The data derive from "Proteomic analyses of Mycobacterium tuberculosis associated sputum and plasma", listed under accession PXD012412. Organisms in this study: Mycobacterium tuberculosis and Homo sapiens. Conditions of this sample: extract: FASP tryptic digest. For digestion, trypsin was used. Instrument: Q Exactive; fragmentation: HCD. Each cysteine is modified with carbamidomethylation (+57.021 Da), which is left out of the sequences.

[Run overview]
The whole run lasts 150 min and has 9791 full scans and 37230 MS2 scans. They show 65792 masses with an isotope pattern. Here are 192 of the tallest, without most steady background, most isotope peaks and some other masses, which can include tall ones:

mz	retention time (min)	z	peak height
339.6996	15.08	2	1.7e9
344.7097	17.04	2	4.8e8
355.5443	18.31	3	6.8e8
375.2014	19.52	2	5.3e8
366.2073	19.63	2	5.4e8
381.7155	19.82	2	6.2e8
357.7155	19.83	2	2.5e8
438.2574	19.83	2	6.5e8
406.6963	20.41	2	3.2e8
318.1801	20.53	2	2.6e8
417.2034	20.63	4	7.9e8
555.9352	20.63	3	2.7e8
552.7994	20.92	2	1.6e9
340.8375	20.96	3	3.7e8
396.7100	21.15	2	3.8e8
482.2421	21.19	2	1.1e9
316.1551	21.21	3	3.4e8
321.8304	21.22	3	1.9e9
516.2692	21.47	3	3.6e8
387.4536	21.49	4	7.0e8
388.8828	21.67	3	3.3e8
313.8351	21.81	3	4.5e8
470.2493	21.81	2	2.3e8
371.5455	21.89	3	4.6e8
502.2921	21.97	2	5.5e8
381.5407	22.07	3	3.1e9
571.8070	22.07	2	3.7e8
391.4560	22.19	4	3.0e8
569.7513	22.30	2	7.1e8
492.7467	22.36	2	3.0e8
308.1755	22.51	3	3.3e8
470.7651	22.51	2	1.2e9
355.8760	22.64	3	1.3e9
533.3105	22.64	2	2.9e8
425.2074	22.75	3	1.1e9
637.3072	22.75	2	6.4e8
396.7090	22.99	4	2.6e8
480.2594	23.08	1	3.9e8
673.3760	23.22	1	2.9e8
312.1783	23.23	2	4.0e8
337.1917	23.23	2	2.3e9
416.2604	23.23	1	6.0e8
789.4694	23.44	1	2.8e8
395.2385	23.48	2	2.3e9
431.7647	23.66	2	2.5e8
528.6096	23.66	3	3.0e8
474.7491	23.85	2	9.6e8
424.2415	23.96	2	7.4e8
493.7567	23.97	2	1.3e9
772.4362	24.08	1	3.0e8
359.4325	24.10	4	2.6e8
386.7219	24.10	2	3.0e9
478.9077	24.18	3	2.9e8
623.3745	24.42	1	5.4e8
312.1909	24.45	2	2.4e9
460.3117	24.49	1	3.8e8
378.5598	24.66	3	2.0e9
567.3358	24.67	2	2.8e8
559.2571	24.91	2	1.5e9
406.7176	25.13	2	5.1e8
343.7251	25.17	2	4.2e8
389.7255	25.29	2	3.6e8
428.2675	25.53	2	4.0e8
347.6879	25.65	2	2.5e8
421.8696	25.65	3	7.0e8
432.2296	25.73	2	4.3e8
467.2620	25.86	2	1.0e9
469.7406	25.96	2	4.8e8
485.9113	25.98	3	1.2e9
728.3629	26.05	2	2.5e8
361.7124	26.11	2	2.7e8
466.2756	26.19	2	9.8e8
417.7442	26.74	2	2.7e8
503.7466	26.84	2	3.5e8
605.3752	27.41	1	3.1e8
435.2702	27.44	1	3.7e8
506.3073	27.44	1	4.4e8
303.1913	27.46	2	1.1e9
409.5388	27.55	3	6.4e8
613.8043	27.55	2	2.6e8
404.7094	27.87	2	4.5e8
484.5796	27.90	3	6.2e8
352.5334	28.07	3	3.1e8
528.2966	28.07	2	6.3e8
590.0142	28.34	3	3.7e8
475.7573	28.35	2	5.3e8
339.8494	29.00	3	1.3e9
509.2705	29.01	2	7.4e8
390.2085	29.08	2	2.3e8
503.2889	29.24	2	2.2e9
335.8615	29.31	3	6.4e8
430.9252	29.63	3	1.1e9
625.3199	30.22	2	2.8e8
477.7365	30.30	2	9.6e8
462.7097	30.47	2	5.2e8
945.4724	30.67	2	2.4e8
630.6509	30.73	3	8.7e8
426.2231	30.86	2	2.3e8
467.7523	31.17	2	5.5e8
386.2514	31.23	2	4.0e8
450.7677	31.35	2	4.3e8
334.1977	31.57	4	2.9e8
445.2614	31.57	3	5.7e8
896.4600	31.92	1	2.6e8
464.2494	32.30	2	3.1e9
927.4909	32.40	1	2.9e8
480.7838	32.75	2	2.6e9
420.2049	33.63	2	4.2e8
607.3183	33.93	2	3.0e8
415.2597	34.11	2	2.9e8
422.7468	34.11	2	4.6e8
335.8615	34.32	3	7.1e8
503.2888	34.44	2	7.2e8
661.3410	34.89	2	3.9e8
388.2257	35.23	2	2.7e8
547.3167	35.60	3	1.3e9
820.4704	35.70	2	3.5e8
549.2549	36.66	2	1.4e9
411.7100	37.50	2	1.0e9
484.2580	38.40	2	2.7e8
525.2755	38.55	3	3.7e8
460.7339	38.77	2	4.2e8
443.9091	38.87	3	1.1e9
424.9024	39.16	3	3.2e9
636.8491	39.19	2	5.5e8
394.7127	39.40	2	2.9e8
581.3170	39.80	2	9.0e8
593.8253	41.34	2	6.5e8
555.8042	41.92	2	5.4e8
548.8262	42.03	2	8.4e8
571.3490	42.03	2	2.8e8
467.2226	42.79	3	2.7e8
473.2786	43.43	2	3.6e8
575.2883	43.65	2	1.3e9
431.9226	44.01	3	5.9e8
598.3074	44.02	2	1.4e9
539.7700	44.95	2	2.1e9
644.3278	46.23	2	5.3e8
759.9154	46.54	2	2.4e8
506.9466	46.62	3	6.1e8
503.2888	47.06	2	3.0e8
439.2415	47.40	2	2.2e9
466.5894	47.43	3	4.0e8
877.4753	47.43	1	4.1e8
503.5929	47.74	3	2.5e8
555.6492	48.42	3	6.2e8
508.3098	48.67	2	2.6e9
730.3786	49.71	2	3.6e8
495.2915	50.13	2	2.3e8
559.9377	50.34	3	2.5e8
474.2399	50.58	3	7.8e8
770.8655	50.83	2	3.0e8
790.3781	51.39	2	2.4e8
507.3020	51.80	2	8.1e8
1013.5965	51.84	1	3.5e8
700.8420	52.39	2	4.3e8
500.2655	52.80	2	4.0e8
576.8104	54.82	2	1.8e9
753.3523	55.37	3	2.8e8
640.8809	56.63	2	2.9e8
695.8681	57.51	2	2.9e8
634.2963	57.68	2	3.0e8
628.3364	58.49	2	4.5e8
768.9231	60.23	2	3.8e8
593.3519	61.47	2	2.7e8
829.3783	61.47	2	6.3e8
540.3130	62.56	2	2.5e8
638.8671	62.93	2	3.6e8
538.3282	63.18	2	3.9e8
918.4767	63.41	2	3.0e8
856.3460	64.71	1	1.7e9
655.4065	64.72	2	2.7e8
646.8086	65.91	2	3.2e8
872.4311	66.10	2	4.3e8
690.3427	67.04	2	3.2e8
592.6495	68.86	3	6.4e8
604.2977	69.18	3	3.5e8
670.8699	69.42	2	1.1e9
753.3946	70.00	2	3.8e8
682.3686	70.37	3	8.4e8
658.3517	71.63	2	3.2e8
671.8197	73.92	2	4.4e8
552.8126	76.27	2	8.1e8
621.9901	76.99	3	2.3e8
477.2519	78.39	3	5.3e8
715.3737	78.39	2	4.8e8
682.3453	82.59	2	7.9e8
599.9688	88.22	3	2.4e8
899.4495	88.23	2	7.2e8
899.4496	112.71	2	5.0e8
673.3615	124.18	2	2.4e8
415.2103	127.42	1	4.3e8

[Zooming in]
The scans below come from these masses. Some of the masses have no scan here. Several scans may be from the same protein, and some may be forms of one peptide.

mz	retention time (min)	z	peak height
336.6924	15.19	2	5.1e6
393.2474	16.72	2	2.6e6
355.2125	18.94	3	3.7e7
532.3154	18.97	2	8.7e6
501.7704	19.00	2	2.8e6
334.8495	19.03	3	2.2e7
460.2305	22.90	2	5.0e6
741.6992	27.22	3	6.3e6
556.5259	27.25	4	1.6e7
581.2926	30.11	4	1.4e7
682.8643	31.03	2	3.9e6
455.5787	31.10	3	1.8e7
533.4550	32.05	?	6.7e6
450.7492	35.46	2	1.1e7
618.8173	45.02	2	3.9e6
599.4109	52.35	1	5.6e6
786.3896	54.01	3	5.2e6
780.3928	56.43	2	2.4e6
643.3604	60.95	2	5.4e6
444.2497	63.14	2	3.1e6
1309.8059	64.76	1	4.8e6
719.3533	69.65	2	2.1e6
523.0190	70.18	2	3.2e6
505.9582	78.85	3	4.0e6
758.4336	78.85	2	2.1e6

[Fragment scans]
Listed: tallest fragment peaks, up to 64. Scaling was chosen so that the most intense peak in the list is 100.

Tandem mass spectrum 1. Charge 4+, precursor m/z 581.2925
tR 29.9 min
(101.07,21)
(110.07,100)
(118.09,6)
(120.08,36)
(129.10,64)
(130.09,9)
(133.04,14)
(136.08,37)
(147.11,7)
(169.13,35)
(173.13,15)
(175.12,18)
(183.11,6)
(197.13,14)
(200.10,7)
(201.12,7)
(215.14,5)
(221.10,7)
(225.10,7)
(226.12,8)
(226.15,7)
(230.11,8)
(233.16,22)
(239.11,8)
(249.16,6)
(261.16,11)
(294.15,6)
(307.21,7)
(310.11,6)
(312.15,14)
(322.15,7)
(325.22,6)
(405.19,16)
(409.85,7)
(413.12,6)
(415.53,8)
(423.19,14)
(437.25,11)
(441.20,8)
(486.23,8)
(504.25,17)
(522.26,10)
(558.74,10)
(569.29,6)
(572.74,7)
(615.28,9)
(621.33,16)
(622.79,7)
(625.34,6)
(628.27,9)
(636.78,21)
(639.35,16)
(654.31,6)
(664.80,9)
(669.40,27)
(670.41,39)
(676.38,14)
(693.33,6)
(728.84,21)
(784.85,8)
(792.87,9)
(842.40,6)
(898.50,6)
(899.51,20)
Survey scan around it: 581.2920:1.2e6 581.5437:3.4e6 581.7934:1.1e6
Identified fragments: 118.09 [y1] | 639.35 [y6] | 226.15 [b2] | 325.22 [b3] | 569.29 [b5] | 636.78 [b10²⁺] | 693.33 [b11²⁺] | 728.84 [b12²⁺] | 486.23 [b12³⁺] | 792.87 [b13²⁺] | 842.40 [b14²⁺] | 437.25 [y4-H2O] | 621.33 [y6-H2O] | 307.21 [b3-H2O] | 628.27 [b10-NH3²⁺] | 312.15 [internal PVD] | 322.15 [internal PSH] | 413.12 [internal DCH] | 423.19 [internal PSHT] | 441.20 [internal PVDE] | 522.26 [internal PSHTV] | 101.07 [imm Q] | 110.07 [imm H] | 133.04 [imm C(cam)] | 136.08 [imm Y]
Candidates:
  KPVDEYKDCHLAQVPSHTVV (probable, 90%)
Source protein: Serotransferrin (TF, P02787)

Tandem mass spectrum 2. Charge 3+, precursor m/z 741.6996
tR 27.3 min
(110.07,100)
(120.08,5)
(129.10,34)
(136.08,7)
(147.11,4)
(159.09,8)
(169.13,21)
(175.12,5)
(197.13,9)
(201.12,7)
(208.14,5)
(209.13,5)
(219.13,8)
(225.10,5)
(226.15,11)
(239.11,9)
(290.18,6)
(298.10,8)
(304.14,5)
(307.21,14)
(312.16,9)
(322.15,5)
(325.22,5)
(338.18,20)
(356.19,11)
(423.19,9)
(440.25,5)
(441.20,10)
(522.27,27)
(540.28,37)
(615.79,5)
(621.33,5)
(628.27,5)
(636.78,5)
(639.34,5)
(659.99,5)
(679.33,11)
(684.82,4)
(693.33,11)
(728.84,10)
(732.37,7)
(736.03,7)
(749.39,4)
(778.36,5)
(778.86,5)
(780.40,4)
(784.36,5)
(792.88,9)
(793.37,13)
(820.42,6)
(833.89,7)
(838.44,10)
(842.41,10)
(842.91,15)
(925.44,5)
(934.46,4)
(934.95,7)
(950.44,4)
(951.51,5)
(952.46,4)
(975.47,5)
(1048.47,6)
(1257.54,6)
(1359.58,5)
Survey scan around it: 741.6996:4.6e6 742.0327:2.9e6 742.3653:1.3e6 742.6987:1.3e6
Against scan 1, the neutral mass is about 99.06 Da lighter. Shared peaks include scan 1's b2, b3, b10²⁺, b11²⁺, b12²⁺, b13²⁺ and b14²⁺. Shifted by that mass: scan 1's y6 to 540.28 (y5 here).
Identified fragments: 219.13 [y2] | 356.19 [y3] | 540.28 [y5] | 639.34 [y6] | 838.44 [y8] | 951.51 [y9] | 226.15 [b2] | 325.22 [b3] | 440.25 [b4] | 732.37 [b6] | 975.47 [b8] | 636.78 [b10²⁺] | 693.33 [b11²⁺] | 728.84 [b12²⁺] | 792.88 [b13²⁺] | 842.41 [b14²⁺] | 934.46 [b16²⁺] | 201.12 [y2-H2O] | 338.18 [y3-H2O] | 522.27 [y5-H2O] | 621.33 [y6-H2O] | 749.39 [y7-H2O] | 820.42 [y8-H2O] | 615.79 [y11-H2O²⁺] | 208.14 [b2-H2O] | 209.13 [b2-NH3] | 307.21 [b3-H2O] | 628.27 [b10-NH3²⁺] | 684.82 [b11-NH3²⁺] | 784.36 [b13-NH3²⁺] | 833.89 [b14-NH3²⁺] | 925.44 [b16-H2O²⁺] | 736.03 [p-NH3³⁺] | 169.13 [internal PV-CO] | 197.13 [internal PV] | 225.10 [internal SH] | 239.11 [internal HT] | 298.10 [internal CH] | 304.14 [internal PSH-H2O] | 312.16 [internal PVD] | 322.15 [internal PSH] | 423.19 [internal PSHT] | 441.20 [internal PVDE] | 110.07 [imm H] | 136.08 [imm Y] | 842.91 [b14²⁺+i]
Candidates:
  KPVDEYKDCHLAQVPSHTV (secure, 99%)
Source protein: Serotransferrin (TF, P02787)

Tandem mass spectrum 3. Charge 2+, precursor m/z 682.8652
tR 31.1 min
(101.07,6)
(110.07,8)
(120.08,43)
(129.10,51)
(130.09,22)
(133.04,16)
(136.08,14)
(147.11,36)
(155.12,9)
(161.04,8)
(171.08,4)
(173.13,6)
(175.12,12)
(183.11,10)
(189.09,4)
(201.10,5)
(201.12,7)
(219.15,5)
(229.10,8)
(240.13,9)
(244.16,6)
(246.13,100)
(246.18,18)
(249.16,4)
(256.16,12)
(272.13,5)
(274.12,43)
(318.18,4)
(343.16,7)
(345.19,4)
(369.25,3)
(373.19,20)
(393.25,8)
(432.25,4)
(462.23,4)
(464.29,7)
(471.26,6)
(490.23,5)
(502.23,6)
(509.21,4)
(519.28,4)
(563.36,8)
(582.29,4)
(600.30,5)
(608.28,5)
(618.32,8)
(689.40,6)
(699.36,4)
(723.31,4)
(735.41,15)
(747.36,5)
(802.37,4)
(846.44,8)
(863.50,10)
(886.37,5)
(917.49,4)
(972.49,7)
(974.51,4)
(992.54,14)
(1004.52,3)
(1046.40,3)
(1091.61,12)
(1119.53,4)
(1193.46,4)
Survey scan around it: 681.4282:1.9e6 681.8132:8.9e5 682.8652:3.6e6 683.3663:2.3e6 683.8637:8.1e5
Identified fragments: 147.11 [y1] | 246.18 [y2] | 393.25 [y3] | 464.29 [y4] | 563.36 [y5] | 735.41 [y7] | 863.50 [y8] | 432.25 [y8²⁺] | 992.54 [y9] | 1091.61 [y10] | 274.12 [b2] | 373.19 [b3] | 502.23 [b4] | 802.37 [b7] | 972.49 [b9] | 129.10 [y1-H2O] | 130.09 [y1-NH3] | 133.04 [a1] | 246.13 [a2] | 345.19 [a3] | 272.13 [internal GDV] | 318.18 [internal VAF] | 343.16 [internal GDVA] | 120.08 [imm F]
Candidates:
  CLVEKGDVAFVK (secure, 99%)
Source protein: Serotransferrin (TF, P02787)

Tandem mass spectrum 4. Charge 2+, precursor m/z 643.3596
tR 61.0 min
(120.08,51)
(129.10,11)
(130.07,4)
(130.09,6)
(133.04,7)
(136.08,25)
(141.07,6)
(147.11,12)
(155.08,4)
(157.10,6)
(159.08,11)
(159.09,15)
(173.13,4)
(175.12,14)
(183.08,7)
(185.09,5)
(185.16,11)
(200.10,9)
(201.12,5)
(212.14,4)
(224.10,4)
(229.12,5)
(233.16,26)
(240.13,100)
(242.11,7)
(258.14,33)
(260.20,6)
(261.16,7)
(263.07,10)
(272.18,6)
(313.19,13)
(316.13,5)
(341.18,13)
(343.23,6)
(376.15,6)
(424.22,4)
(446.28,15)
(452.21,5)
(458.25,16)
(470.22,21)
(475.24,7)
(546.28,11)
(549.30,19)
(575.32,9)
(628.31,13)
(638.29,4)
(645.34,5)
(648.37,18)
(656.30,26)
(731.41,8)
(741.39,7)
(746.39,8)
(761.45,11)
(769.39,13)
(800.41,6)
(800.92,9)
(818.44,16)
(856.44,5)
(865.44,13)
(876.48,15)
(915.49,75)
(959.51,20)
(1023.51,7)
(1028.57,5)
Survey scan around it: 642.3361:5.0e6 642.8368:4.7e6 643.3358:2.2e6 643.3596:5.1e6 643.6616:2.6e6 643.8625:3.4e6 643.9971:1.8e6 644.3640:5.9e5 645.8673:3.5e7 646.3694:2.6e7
Identified fragments: 147.11 [y1] | 260.20 [y2] | 446.28 [y3] | 575.32 [y4] | 731.41 [y6] | 818.44 [y7] | 915.49 [y8] | 458.25 [y8²⁺] | 1028.57 [y9] | 159.08 [b2] | 258.14 [b3] | 129.10 [y1-H2O] | 130.09 [y1-NH3] | 141.07 [b2-H2O] | 240.13 [b3-H2O] | 224.10 [internal PSG-H2O] | 242.11 [internal PSG] | 341.18 [internal PSGV] | 470.22 [internal PSGVE] | 656.30 [internal PSGVEW] | 159.09 [imm W]
Candidates:
  ASVIPSGVEWIK (secure, 99%)
Source protein: Sulfide:quinone oxidoreductase, mitochondrial (SQOR, Q9Y6N5)

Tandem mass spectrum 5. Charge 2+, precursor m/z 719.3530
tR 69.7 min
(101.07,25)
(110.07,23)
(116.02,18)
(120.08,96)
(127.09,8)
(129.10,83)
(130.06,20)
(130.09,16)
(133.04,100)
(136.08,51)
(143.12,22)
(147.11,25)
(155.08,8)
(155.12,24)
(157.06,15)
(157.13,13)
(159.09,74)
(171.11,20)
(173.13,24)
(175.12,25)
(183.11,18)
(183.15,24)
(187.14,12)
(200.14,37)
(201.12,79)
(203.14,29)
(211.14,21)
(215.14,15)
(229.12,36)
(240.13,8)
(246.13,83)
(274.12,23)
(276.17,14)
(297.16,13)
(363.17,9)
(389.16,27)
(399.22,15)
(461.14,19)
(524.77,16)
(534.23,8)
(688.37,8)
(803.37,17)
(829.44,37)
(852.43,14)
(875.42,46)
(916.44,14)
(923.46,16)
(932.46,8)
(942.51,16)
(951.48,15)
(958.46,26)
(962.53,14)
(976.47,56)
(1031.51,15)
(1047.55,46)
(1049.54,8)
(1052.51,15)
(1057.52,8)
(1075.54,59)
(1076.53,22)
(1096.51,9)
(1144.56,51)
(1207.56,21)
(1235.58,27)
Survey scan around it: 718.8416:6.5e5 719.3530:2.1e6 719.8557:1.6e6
Identified fragments: 203.14 [y2] | 363.17 [y3] | 1096.51 [y9] | 229.12 [b2] | 875.42 [b7] | 976.47 [b8] | 1075.54 [b9] | 1235.58 [b10] | 958.46 [b8-H2O] | 1057.52 [b9-H2O] | 201.12 [a2] | 1047.55 [a9] | 534.23 [internal FRDD] | 120.08 [imm F] | 133.04 [imm C(cam)]
Candidates:
  DLLFRDDTVCLA (secure, 99%)
Source protein: Serotransferrin (TF, P02787)

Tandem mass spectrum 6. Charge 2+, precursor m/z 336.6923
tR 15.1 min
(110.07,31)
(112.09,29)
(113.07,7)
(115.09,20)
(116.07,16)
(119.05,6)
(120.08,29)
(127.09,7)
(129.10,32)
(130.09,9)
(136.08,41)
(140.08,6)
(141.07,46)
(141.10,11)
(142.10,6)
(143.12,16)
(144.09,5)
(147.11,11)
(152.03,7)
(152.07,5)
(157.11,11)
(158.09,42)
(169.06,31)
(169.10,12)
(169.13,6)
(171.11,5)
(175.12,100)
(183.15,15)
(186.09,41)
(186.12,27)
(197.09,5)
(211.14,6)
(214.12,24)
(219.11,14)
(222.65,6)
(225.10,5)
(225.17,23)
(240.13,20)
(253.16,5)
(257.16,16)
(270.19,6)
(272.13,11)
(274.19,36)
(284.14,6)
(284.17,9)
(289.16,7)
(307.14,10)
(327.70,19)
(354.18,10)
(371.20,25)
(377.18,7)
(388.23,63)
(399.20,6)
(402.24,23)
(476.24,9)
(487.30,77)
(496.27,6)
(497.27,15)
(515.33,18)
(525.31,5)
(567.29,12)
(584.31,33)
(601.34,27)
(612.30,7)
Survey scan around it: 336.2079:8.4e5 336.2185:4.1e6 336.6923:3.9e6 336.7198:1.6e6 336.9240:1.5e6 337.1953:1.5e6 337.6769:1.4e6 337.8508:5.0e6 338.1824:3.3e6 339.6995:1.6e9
Identified fragments: 175.12 [y1] | 402.24 [y4] | 214.12 [b2] | 157.11 [y1-H2O] | 158.09 [y1-NH3] | 270.19 [y2-H2O] | 129.10 [a1] | 186.12 [a2] | 112.09 [imm R-NH3]
Candidates:
  [Carbamyl]-LGGGGLR (uncertain, 50%)
  another sequence or form (uncertain, 50%)
Source protein: RNA-binding protein MEX3A (MEX3A, A1L020), if the peptide is right

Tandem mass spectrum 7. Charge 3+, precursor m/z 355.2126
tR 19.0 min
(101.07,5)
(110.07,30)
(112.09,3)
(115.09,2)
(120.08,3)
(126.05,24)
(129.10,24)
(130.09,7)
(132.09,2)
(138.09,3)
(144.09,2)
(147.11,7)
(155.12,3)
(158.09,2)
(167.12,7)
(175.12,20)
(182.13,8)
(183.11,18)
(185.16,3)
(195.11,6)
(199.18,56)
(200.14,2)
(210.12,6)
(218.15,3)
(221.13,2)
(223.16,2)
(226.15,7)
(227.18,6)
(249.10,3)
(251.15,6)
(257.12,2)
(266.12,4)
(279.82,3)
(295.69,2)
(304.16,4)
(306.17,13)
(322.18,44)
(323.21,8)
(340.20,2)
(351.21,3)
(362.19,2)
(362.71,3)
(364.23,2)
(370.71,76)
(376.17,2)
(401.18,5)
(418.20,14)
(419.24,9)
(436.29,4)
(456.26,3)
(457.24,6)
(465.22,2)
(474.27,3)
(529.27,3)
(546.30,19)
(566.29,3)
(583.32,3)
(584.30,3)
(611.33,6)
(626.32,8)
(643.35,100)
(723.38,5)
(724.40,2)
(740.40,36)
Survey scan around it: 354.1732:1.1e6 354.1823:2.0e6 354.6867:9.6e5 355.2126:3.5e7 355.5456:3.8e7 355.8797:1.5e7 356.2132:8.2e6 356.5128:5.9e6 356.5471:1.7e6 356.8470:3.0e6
Identified fragments: 175.12 [y1] | 304.16 [y2] | 418.20 [y3] | 546.30 [y4] | 643.35 [y5] | 322.18 [y5²⁺] | 740.40 [y6] | 370.71 [y6²⁺] | 419.24 [y7²⁺] | 279.82 [y7³⁺] | 227.18 [b2] | 158.09 [y1-NH3] | 401.18 [y3-NH3] | 529.27 [y4-NH3] | 626.32 [y5-NH3] | 723.38 [y6-NH3] | 362.19 [y6-NH3²⁺] | 199.18 [a2] | 167.12 [internal PP-CO] | 195.11 [internal PP] | 226.15 [internal PK] | 323.21 [internal PPK] | 340.20 [internal PKN] | 566.29 [internal PPKNE] | 112.09 [imm R-NH3]
Candidates:
  LLPPPKNER (secure, 99%)
Source protein: Protein LEG1 homolog (LEG1, Q6P5S2)

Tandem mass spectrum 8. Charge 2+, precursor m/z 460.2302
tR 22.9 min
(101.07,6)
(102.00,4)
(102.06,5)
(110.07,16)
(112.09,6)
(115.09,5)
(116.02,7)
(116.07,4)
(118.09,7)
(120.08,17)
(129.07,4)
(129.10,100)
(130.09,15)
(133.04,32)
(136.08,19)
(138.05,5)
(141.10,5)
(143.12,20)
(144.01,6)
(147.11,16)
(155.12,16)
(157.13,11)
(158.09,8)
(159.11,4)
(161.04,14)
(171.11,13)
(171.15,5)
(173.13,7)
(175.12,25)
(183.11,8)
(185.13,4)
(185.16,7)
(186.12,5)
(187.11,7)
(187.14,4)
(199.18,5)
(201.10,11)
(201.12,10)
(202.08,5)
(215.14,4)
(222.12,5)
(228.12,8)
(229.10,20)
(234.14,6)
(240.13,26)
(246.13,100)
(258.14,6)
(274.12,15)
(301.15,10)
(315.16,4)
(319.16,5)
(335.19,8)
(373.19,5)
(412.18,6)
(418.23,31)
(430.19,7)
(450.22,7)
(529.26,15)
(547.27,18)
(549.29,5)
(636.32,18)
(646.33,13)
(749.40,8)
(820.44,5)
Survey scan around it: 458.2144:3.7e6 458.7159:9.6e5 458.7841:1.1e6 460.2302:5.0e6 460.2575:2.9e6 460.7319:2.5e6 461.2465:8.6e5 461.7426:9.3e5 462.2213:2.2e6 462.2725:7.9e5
Compared with scan 3, the neutral mass is about 445.27 Da lighter. The peaks in common include scan 3's b2 and b3. Shifted by that mass: that scan's y5 to 118.09 (y1 here), y8 to 418.23 (y4 here), y9 to 547.27 (y5 here), y10 to 646.33 (y6 here).
Identified fragments: 118.09 [y1] | 418.23 [y4] | 547.27 [y5] | 646.33 [y6] | 274.12 [b2] | 373.19 [b3] | 201.10 [y4-NH3²⁺] | 529.26 [y5-H2O] | 133.04 [a1] | 246.13 [a2] | 301.15 [internal KGD] | 315.16 [internal EKG] | 430.19 [internal EKGD] | 102.06 [imm E]
Candidates:
  CLVEKGDV (probable, 95%)
Source protein: Serotransferrin (TF, P02787)

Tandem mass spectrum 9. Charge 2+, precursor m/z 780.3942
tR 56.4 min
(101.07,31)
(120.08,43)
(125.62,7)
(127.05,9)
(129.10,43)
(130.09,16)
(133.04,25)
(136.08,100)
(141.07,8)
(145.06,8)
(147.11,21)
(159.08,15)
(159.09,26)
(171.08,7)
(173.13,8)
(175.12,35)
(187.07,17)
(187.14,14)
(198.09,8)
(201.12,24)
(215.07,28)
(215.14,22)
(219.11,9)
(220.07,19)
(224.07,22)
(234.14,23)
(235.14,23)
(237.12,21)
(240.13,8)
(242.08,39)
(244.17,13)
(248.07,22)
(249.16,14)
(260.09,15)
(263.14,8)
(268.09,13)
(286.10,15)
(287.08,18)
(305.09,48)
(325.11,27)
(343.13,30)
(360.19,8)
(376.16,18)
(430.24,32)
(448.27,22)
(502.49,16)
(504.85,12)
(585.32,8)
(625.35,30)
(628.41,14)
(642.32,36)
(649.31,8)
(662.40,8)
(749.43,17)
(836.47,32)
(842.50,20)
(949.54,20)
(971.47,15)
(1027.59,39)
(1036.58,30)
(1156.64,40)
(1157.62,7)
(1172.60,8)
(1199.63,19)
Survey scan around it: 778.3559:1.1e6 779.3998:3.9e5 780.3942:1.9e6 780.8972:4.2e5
Identified fragments: 175.12 [y1] | 628.41 [y5] | 842.50 [y7] | 1027.59 [y9] | 1156.64 [y10] | 248.07 [b2] | 305.09 [b3] | 287.08 [b3-H2O] | 133.04 [a1] | 220.07 [a2] | 101.07 [imm Q]
Candidates:
  CSGVEGQDVVQLLR (secure, 99%)
Source protein: Hexokinase-3 (HK3, P52790)

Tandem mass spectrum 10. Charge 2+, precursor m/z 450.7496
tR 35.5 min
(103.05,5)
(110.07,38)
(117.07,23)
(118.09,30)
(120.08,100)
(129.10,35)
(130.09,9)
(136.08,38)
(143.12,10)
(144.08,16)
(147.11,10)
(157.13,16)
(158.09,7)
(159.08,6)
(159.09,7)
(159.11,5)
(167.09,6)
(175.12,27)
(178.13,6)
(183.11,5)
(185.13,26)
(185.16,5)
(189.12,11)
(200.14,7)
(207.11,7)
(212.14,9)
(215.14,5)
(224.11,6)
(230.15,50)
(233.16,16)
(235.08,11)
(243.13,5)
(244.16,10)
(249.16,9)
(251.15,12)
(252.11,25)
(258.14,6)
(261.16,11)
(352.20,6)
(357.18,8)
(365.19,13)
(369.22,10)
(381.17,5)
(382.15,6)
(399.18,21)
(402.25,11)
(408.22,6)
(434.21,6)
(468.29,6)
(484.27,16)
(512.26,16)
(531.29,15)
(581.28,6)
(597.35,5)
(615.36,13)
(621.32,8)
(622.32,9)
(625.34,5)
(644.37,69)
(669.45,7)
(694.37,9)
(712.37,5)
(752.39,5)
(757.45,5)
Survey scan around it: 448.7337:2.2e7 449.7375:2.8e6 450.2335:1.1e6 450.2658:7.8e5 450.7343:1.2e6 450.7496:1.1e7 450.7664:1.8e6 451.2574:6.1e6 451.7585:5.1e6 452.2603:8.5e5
Identified fragments: 118.09 [y1] | 189.12 [y2] | 261.16 [b2] | 512.26 [b4] | 625.34 [b5] | 712.37 [b6] | 258.14 [y3-H2O] | 694.37 [b6-H2O] | 233.16 [a2] | 484.27 [a4] | 597.35 [a5] | 365.19 [internal NHL] | 399.18 [internal FNH] | 110.07 [imm H] | 120.08 [imm F]
Candidates:
  LFNHLSAV (favoured, 65%)
  another sequence or form (outside chance, 35%)
Source protein: Adenylyl cyclase-associated protein 1 (CAP1, Q01518), if the peptide is right

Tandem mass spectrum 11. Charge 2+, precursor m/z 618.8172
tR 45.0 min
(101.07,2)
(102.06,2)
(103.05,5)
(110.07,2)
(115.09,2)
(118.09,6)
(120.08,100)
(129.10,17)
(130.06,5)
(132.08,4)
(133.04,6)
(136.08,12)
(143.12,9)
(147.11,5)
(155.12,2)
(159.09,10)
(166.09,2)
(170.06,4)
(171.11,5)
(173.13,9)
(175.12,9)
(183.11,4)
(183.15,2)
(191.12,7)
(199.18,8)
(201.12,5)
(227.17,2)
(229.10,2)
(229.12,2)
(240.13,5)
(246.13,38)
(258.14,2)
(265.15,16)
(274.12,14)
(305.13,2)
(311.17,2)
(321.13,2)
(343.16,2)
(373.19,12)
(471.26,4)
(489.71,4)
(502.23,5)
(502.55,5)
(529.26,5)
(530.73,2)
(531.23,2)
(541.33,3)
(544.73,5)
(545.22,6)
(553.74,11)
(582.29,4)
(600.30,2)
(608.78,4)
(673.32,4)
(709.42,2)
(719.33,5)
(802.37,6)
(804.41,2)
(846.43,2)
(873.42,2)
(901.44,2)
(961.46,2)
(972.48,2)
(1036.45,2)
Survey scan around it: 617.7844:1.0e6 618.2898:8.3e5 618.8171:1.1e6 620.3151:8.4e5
Relative to scan 3, the neutral mass is about 128.10 Da lighter. Recurring here: that scan's b2, b3, b4, b7 and b9. Moved by the same mass: scan 3's y2 to 118.09 (y1 here), y3 to 265.15 (y2 here).
Identified fragments: 118.09 [y1] | 265.15 [y2] | 274.12 [b2] | 373.19 [b3] | 502.23 [b4] | 802.37 [b7] | 901.44 [b8] | 972.48 [b9] | 846.43 [y8-H2O] | 133.04 [a1] | 246.13 [a2] | 143.12 [internal VA-CO] | 171.11 [internal VA] | 201.12 [internal VE-CO] | 229.12 [internal VE] | 240.13 [internal EK-H2O] | 258.14 [internal EK] | 343.16 [internal GDVA] | 102.06 [imm E] | 120.08 [imm F]
Candidates:
  CLVEKGDVAFV (secure, 99%)
Source protein: Serotransferrin (TF, P02787)

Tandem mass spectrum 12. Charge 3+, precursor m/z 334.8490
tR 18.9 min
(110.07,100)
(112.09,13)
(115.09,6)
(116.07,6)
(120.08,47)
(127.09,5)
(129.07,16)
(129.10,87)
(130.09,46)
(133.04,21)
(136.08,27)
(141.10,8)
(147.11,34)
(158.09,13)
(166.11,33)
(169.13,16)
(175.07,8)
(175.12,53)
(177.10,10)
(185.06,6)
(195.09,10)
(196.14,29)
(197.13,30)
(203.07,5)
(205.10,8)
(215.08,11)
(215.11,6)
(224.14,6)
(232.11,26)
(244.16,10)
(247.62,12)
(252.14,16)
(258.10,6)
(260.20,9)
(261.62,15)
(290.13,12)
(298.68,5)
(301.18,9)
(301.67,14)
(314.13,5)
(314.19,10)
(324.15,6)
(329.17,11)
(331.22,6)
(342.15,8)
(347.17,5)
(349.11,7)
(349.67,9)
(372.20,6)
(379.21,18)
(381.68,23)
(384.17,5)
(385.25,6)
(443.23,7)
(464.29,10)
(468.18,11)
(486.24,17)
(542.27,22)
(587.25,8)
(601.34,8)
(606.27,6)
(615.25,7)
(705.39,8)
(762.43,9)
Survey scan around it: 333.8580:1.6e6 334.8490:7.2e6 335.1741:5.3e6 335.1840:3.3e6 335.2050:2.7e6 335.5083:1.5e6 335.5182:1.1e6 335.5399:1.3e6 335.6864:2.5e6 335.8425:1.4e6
Identified fragments: 147.11 [y1] | 260.20 [y2] | 464.29 [y4] | 601.34 [y5] | 301.18 [y5²⁺] | 129.10 [y1-H2O] | 130.09 [y1-NH3] | 314.13 [b3-NH3] | 261.62 [b5-NH3²⁺] | 290.13 [b6-NH3²⁺] | 329.17 [p-NH3³⁺] | 342.15 [internal HGF] | 110.07 [imm H] | 120.08 [imm F]
Candidates:
  KDSAHGFLK (probable, 95%)
Source protein: Serotransferrin (TF, P02787)

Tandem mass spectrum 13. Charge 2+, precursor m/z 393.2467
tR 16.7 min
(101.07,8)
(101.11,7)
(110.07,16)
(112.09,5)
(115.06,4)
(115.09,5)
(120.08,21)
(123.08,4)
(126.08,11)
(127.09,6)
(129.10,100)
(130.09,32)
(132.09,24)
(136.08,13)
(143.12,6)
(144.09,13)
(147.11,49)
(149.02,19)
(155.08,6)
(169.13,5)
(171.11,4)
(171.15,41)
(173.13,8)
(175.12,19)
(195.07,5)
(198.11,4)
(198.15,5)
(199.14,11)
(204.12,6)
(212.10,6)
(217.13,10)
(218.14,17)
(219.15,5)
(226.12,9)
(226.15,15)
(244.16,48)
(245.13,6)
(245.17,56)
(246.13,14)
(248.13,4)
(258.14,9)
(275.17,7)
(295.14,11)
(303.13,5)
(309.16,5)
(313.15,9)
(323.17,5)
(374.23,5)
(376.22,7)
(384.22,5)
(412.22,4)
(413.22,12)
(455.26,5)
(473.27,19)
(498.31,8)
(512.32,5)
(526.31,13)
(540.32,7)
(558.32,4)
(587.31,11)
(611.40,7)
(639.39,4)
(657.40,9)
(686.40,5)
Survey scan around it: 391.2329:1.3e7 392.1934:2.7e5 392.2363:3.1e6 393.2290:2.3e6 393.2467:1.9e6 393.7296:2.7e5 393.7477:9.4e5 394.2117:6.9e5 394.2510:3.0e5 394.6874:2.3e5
Identified fragments: none made
Candidates: not identified

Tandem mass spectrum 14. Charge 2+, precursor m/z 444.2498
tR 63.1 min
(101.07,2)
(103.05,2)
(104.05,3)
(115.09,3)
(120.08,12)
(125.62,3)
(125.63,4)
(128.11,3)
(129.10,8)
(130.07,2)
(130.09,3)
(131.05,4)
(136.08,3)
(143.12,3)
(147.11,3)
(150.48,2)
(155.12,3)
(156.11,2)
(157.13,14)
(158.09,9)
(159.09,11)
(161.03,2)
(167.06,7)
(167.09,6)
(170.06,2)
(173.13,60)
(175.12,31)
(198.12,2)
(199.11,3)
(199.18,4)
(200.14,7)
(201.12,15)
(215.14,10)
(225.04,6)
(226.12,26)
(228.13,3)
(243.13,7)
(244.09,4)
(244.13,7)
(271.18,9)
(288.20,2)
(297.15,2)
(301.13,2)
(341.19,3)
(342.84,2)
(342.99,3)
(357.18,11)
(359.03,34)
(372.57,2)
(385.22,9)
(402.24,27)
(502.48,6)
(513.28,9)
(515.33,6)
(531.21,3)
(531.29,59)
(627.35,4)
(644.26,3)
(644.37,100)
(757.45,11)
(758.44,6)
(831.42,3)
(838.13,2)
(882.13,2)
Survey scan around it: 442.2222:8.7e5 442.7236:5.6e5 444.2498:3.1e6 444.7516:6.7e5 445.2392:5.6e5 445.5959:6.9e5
Identified fragments: 175.12 [y1] | 288.20 [y2] | 644.37 [y5] | 244.13 [b2] | 158.09 [y1-NH3] | 271.18 [y2-NH3] | 627.35 [y5-NH3] | 226.12 [b2-H2O] | 357.18 [internal NEL]
Candidates:
  KDNELIR (uncertain, 45%)
  KDELVQR (outside chance, 10%)
  another sequence or form (uncertain, 45%)
More than one sequence is compatible with the scan.

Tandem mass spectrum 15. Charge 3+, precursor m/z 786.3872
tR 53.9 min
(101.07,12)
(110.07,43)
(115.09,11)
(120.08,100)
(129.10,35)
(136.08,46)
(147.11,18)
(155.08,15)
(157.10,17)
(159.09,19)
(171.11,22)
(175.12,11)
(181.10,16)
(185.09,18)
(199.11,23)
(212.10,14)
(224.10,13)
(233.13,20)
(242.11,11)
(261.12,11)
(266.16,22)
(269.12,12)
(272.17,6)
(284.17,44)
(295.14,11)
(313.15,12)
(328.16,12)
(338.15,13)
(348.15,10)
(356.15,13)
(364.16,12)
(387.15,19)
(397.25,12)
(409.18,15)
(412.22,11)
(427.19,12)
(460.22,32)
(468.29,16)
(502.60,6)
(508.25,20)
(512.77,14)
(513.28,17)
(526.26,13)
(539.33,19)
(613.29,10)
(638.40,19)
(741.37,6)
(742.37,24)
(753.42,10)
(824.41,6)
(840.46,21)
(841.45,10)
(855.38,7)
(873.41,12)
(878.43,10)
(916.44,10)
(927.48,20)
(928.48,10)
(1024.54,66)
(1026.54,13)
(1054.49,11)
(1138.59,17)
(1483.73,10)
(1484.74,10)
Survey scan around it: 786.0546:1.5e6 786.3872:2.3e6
Identified fragments: 147.11 [y1] | 284.17 [y2] | 397.25 [y3] | 468.29 [y4] | 539.33 [y5] | 638.40 [y6] | 753.42 [y7] | 840.46 [y8] | 927.48 [y9] | 1024.54 [y10] | 512.77 [y10²⁺] | 1138.59 [y11] | 1483.73 [y14] | 742.37 [y14²⁺] | 212.10 [b3] | 269.12 [b4] | 356.15 [b5] | 427.19 [b6] | 526.26 [b7] | 613.29 [b8] | 873.41 [b10] | 129.10 [y1-H2O] | 266.16 [y2-H2O] | 412.22 [y8-NH3²⁺] | 338.15 [b5-H2O] | 409.18 [b6-H2O] | 508.25 [b7-H2O] | 855.38 [b10-H2O] | 155.08 [internal GP] | 157.10 [internal SP-CO] | 171.11 [internal AV] | 181.10 [internal PT-H2O] | 185.09 [internal SP] | 199.11 [internal PT] | 224.10 [internal PGS-H2O] | 233.13 [internal PY-CO] | 242.11 [internal PGS] | 261.12 [internal PY] | 313.15 [internal PGSA] | 348.15 [internal SPY] | 387.15 [internal PSSD] | 460.22 [internal PTFN] | 110.07 [imm H] | 120.08 [imm F] | 136.08 [imm Y] | 1484.74 [y14+i]
Candidates:
  GGPGSAVSPYPTFNPSSDVAALHK isolated at M+1 (favoured, 70%)
  GGPGSAVSPYPTFN[Deamidated]PSSDVAALHK (outside chance, 10%)
  another sequence or form (outside chance, 20%)
Deamidation and a 13C precursor both add about 1 Da.
Source protein: Annexin A1 (ANXA1, P04083), if the peptide is right

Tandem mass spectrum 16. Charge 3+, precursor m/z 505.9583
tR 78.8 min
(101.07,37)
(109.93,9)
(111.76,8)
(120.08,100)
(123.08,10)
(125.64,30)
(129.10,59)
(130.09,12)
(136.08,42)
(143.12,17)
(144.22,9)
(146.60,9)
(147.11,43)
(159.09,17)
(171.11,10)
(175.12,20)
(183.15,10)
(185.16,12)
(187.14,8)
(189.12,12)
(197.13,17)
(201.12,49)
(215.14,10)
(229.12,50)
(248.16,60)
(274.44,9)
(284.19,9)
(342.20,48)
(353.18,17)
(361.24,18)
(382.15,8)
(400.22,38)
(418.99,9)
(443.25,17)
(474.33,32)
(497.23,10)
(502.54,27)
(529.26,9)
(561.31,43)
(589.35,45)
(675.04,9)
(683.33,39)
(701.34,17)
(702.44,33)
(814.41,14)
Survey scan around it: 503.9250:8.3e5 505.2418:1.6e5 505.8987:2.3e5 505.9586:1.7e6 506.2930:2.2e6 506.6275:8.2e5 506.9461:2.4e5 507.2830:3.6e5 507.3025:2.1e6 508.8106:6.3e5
Identified fragments: 147.11 [y1] | 248.16 [y2] | 361.24 [y3] | 474.33 [y4] | 589.35 [y5] | 702.44 [y6] | 400.22 [b4] | 529.26 [b5] | 701.34 [b7] | 129.10 [y1-H2O] | 130.09 [y1-NH3] | 683.33 [b7-H2O] | 342.20 [internal IID] | 443.25 [internal TIID]
Candidates:
  KGVDEATIIDILTK (secure, 99%)
Source protein: Annexin A1 (ANXA1, P04083)

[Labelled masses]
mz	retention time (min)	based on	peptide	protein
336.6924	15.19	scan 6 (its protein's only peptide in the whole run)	[Carbamyl]-LGGGGLR (uncertain)	MEX3A, if the peptide is right (rests on one peptide)
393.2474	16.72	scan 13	not assigned	-
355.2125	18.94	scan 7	LLPPPKNER	LEG1
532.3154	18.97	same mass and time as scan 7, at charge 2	LLPPPKNER	LEG1
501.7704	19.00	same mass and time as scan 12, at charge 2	KDSAHGFLK	TF
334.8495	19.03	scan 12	KDSAHGFLK	TF
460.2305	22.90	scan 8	CLVEKGDV	TF
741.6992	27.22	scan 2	KPVDEYKDCHLAQVPSHTV	TF
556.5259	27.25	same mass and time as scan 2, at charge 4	KPVDEYKDCHLAQVPSHTV	TF
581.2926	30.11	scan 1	KPVDEYKDCHLAQVPSHTVV	TF
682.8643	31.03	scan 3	CLVEKGDVAFVK	TF
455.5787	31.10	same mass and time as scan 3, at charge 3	CLVEKGDVAFVK	TF
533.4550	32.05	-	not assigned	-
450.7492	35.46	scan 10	LFNHLSAV (uncertain)	CAP1, if the peptide is right
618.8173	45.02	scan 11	CLVEKGDVAFV	TF
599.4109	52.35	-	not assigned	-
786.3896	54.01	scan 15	GGPGSAVSPYPTFNPSSDVAALHK isolated at M+1 (uncertain)	ANXA1, if the peptide is right
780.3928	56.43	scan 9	CSGVEGQDVVQLLR	HK3
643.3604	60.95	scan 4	ASVIPSGVEWIK	SQOR
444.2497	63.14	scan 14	KDNELIR (only a guess)	-
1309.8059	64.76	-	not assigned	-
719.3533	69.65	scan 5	DLLFRDDTVCLA	TF
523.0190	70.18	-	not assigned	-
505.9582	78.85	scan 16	KGVDEATIIDILTK	ANXA1
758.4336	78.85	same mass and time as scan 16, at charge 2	KGVDEATIIDILTK	ANXA1

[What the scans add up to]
- Scans 1, 2, 3, 5, 8, 11 and 12: 7 peptides of Serotransferrin (TF, P02787). These scans cover residues 252-271, 315-323, 542-553 and 647-658 of its 698 residues.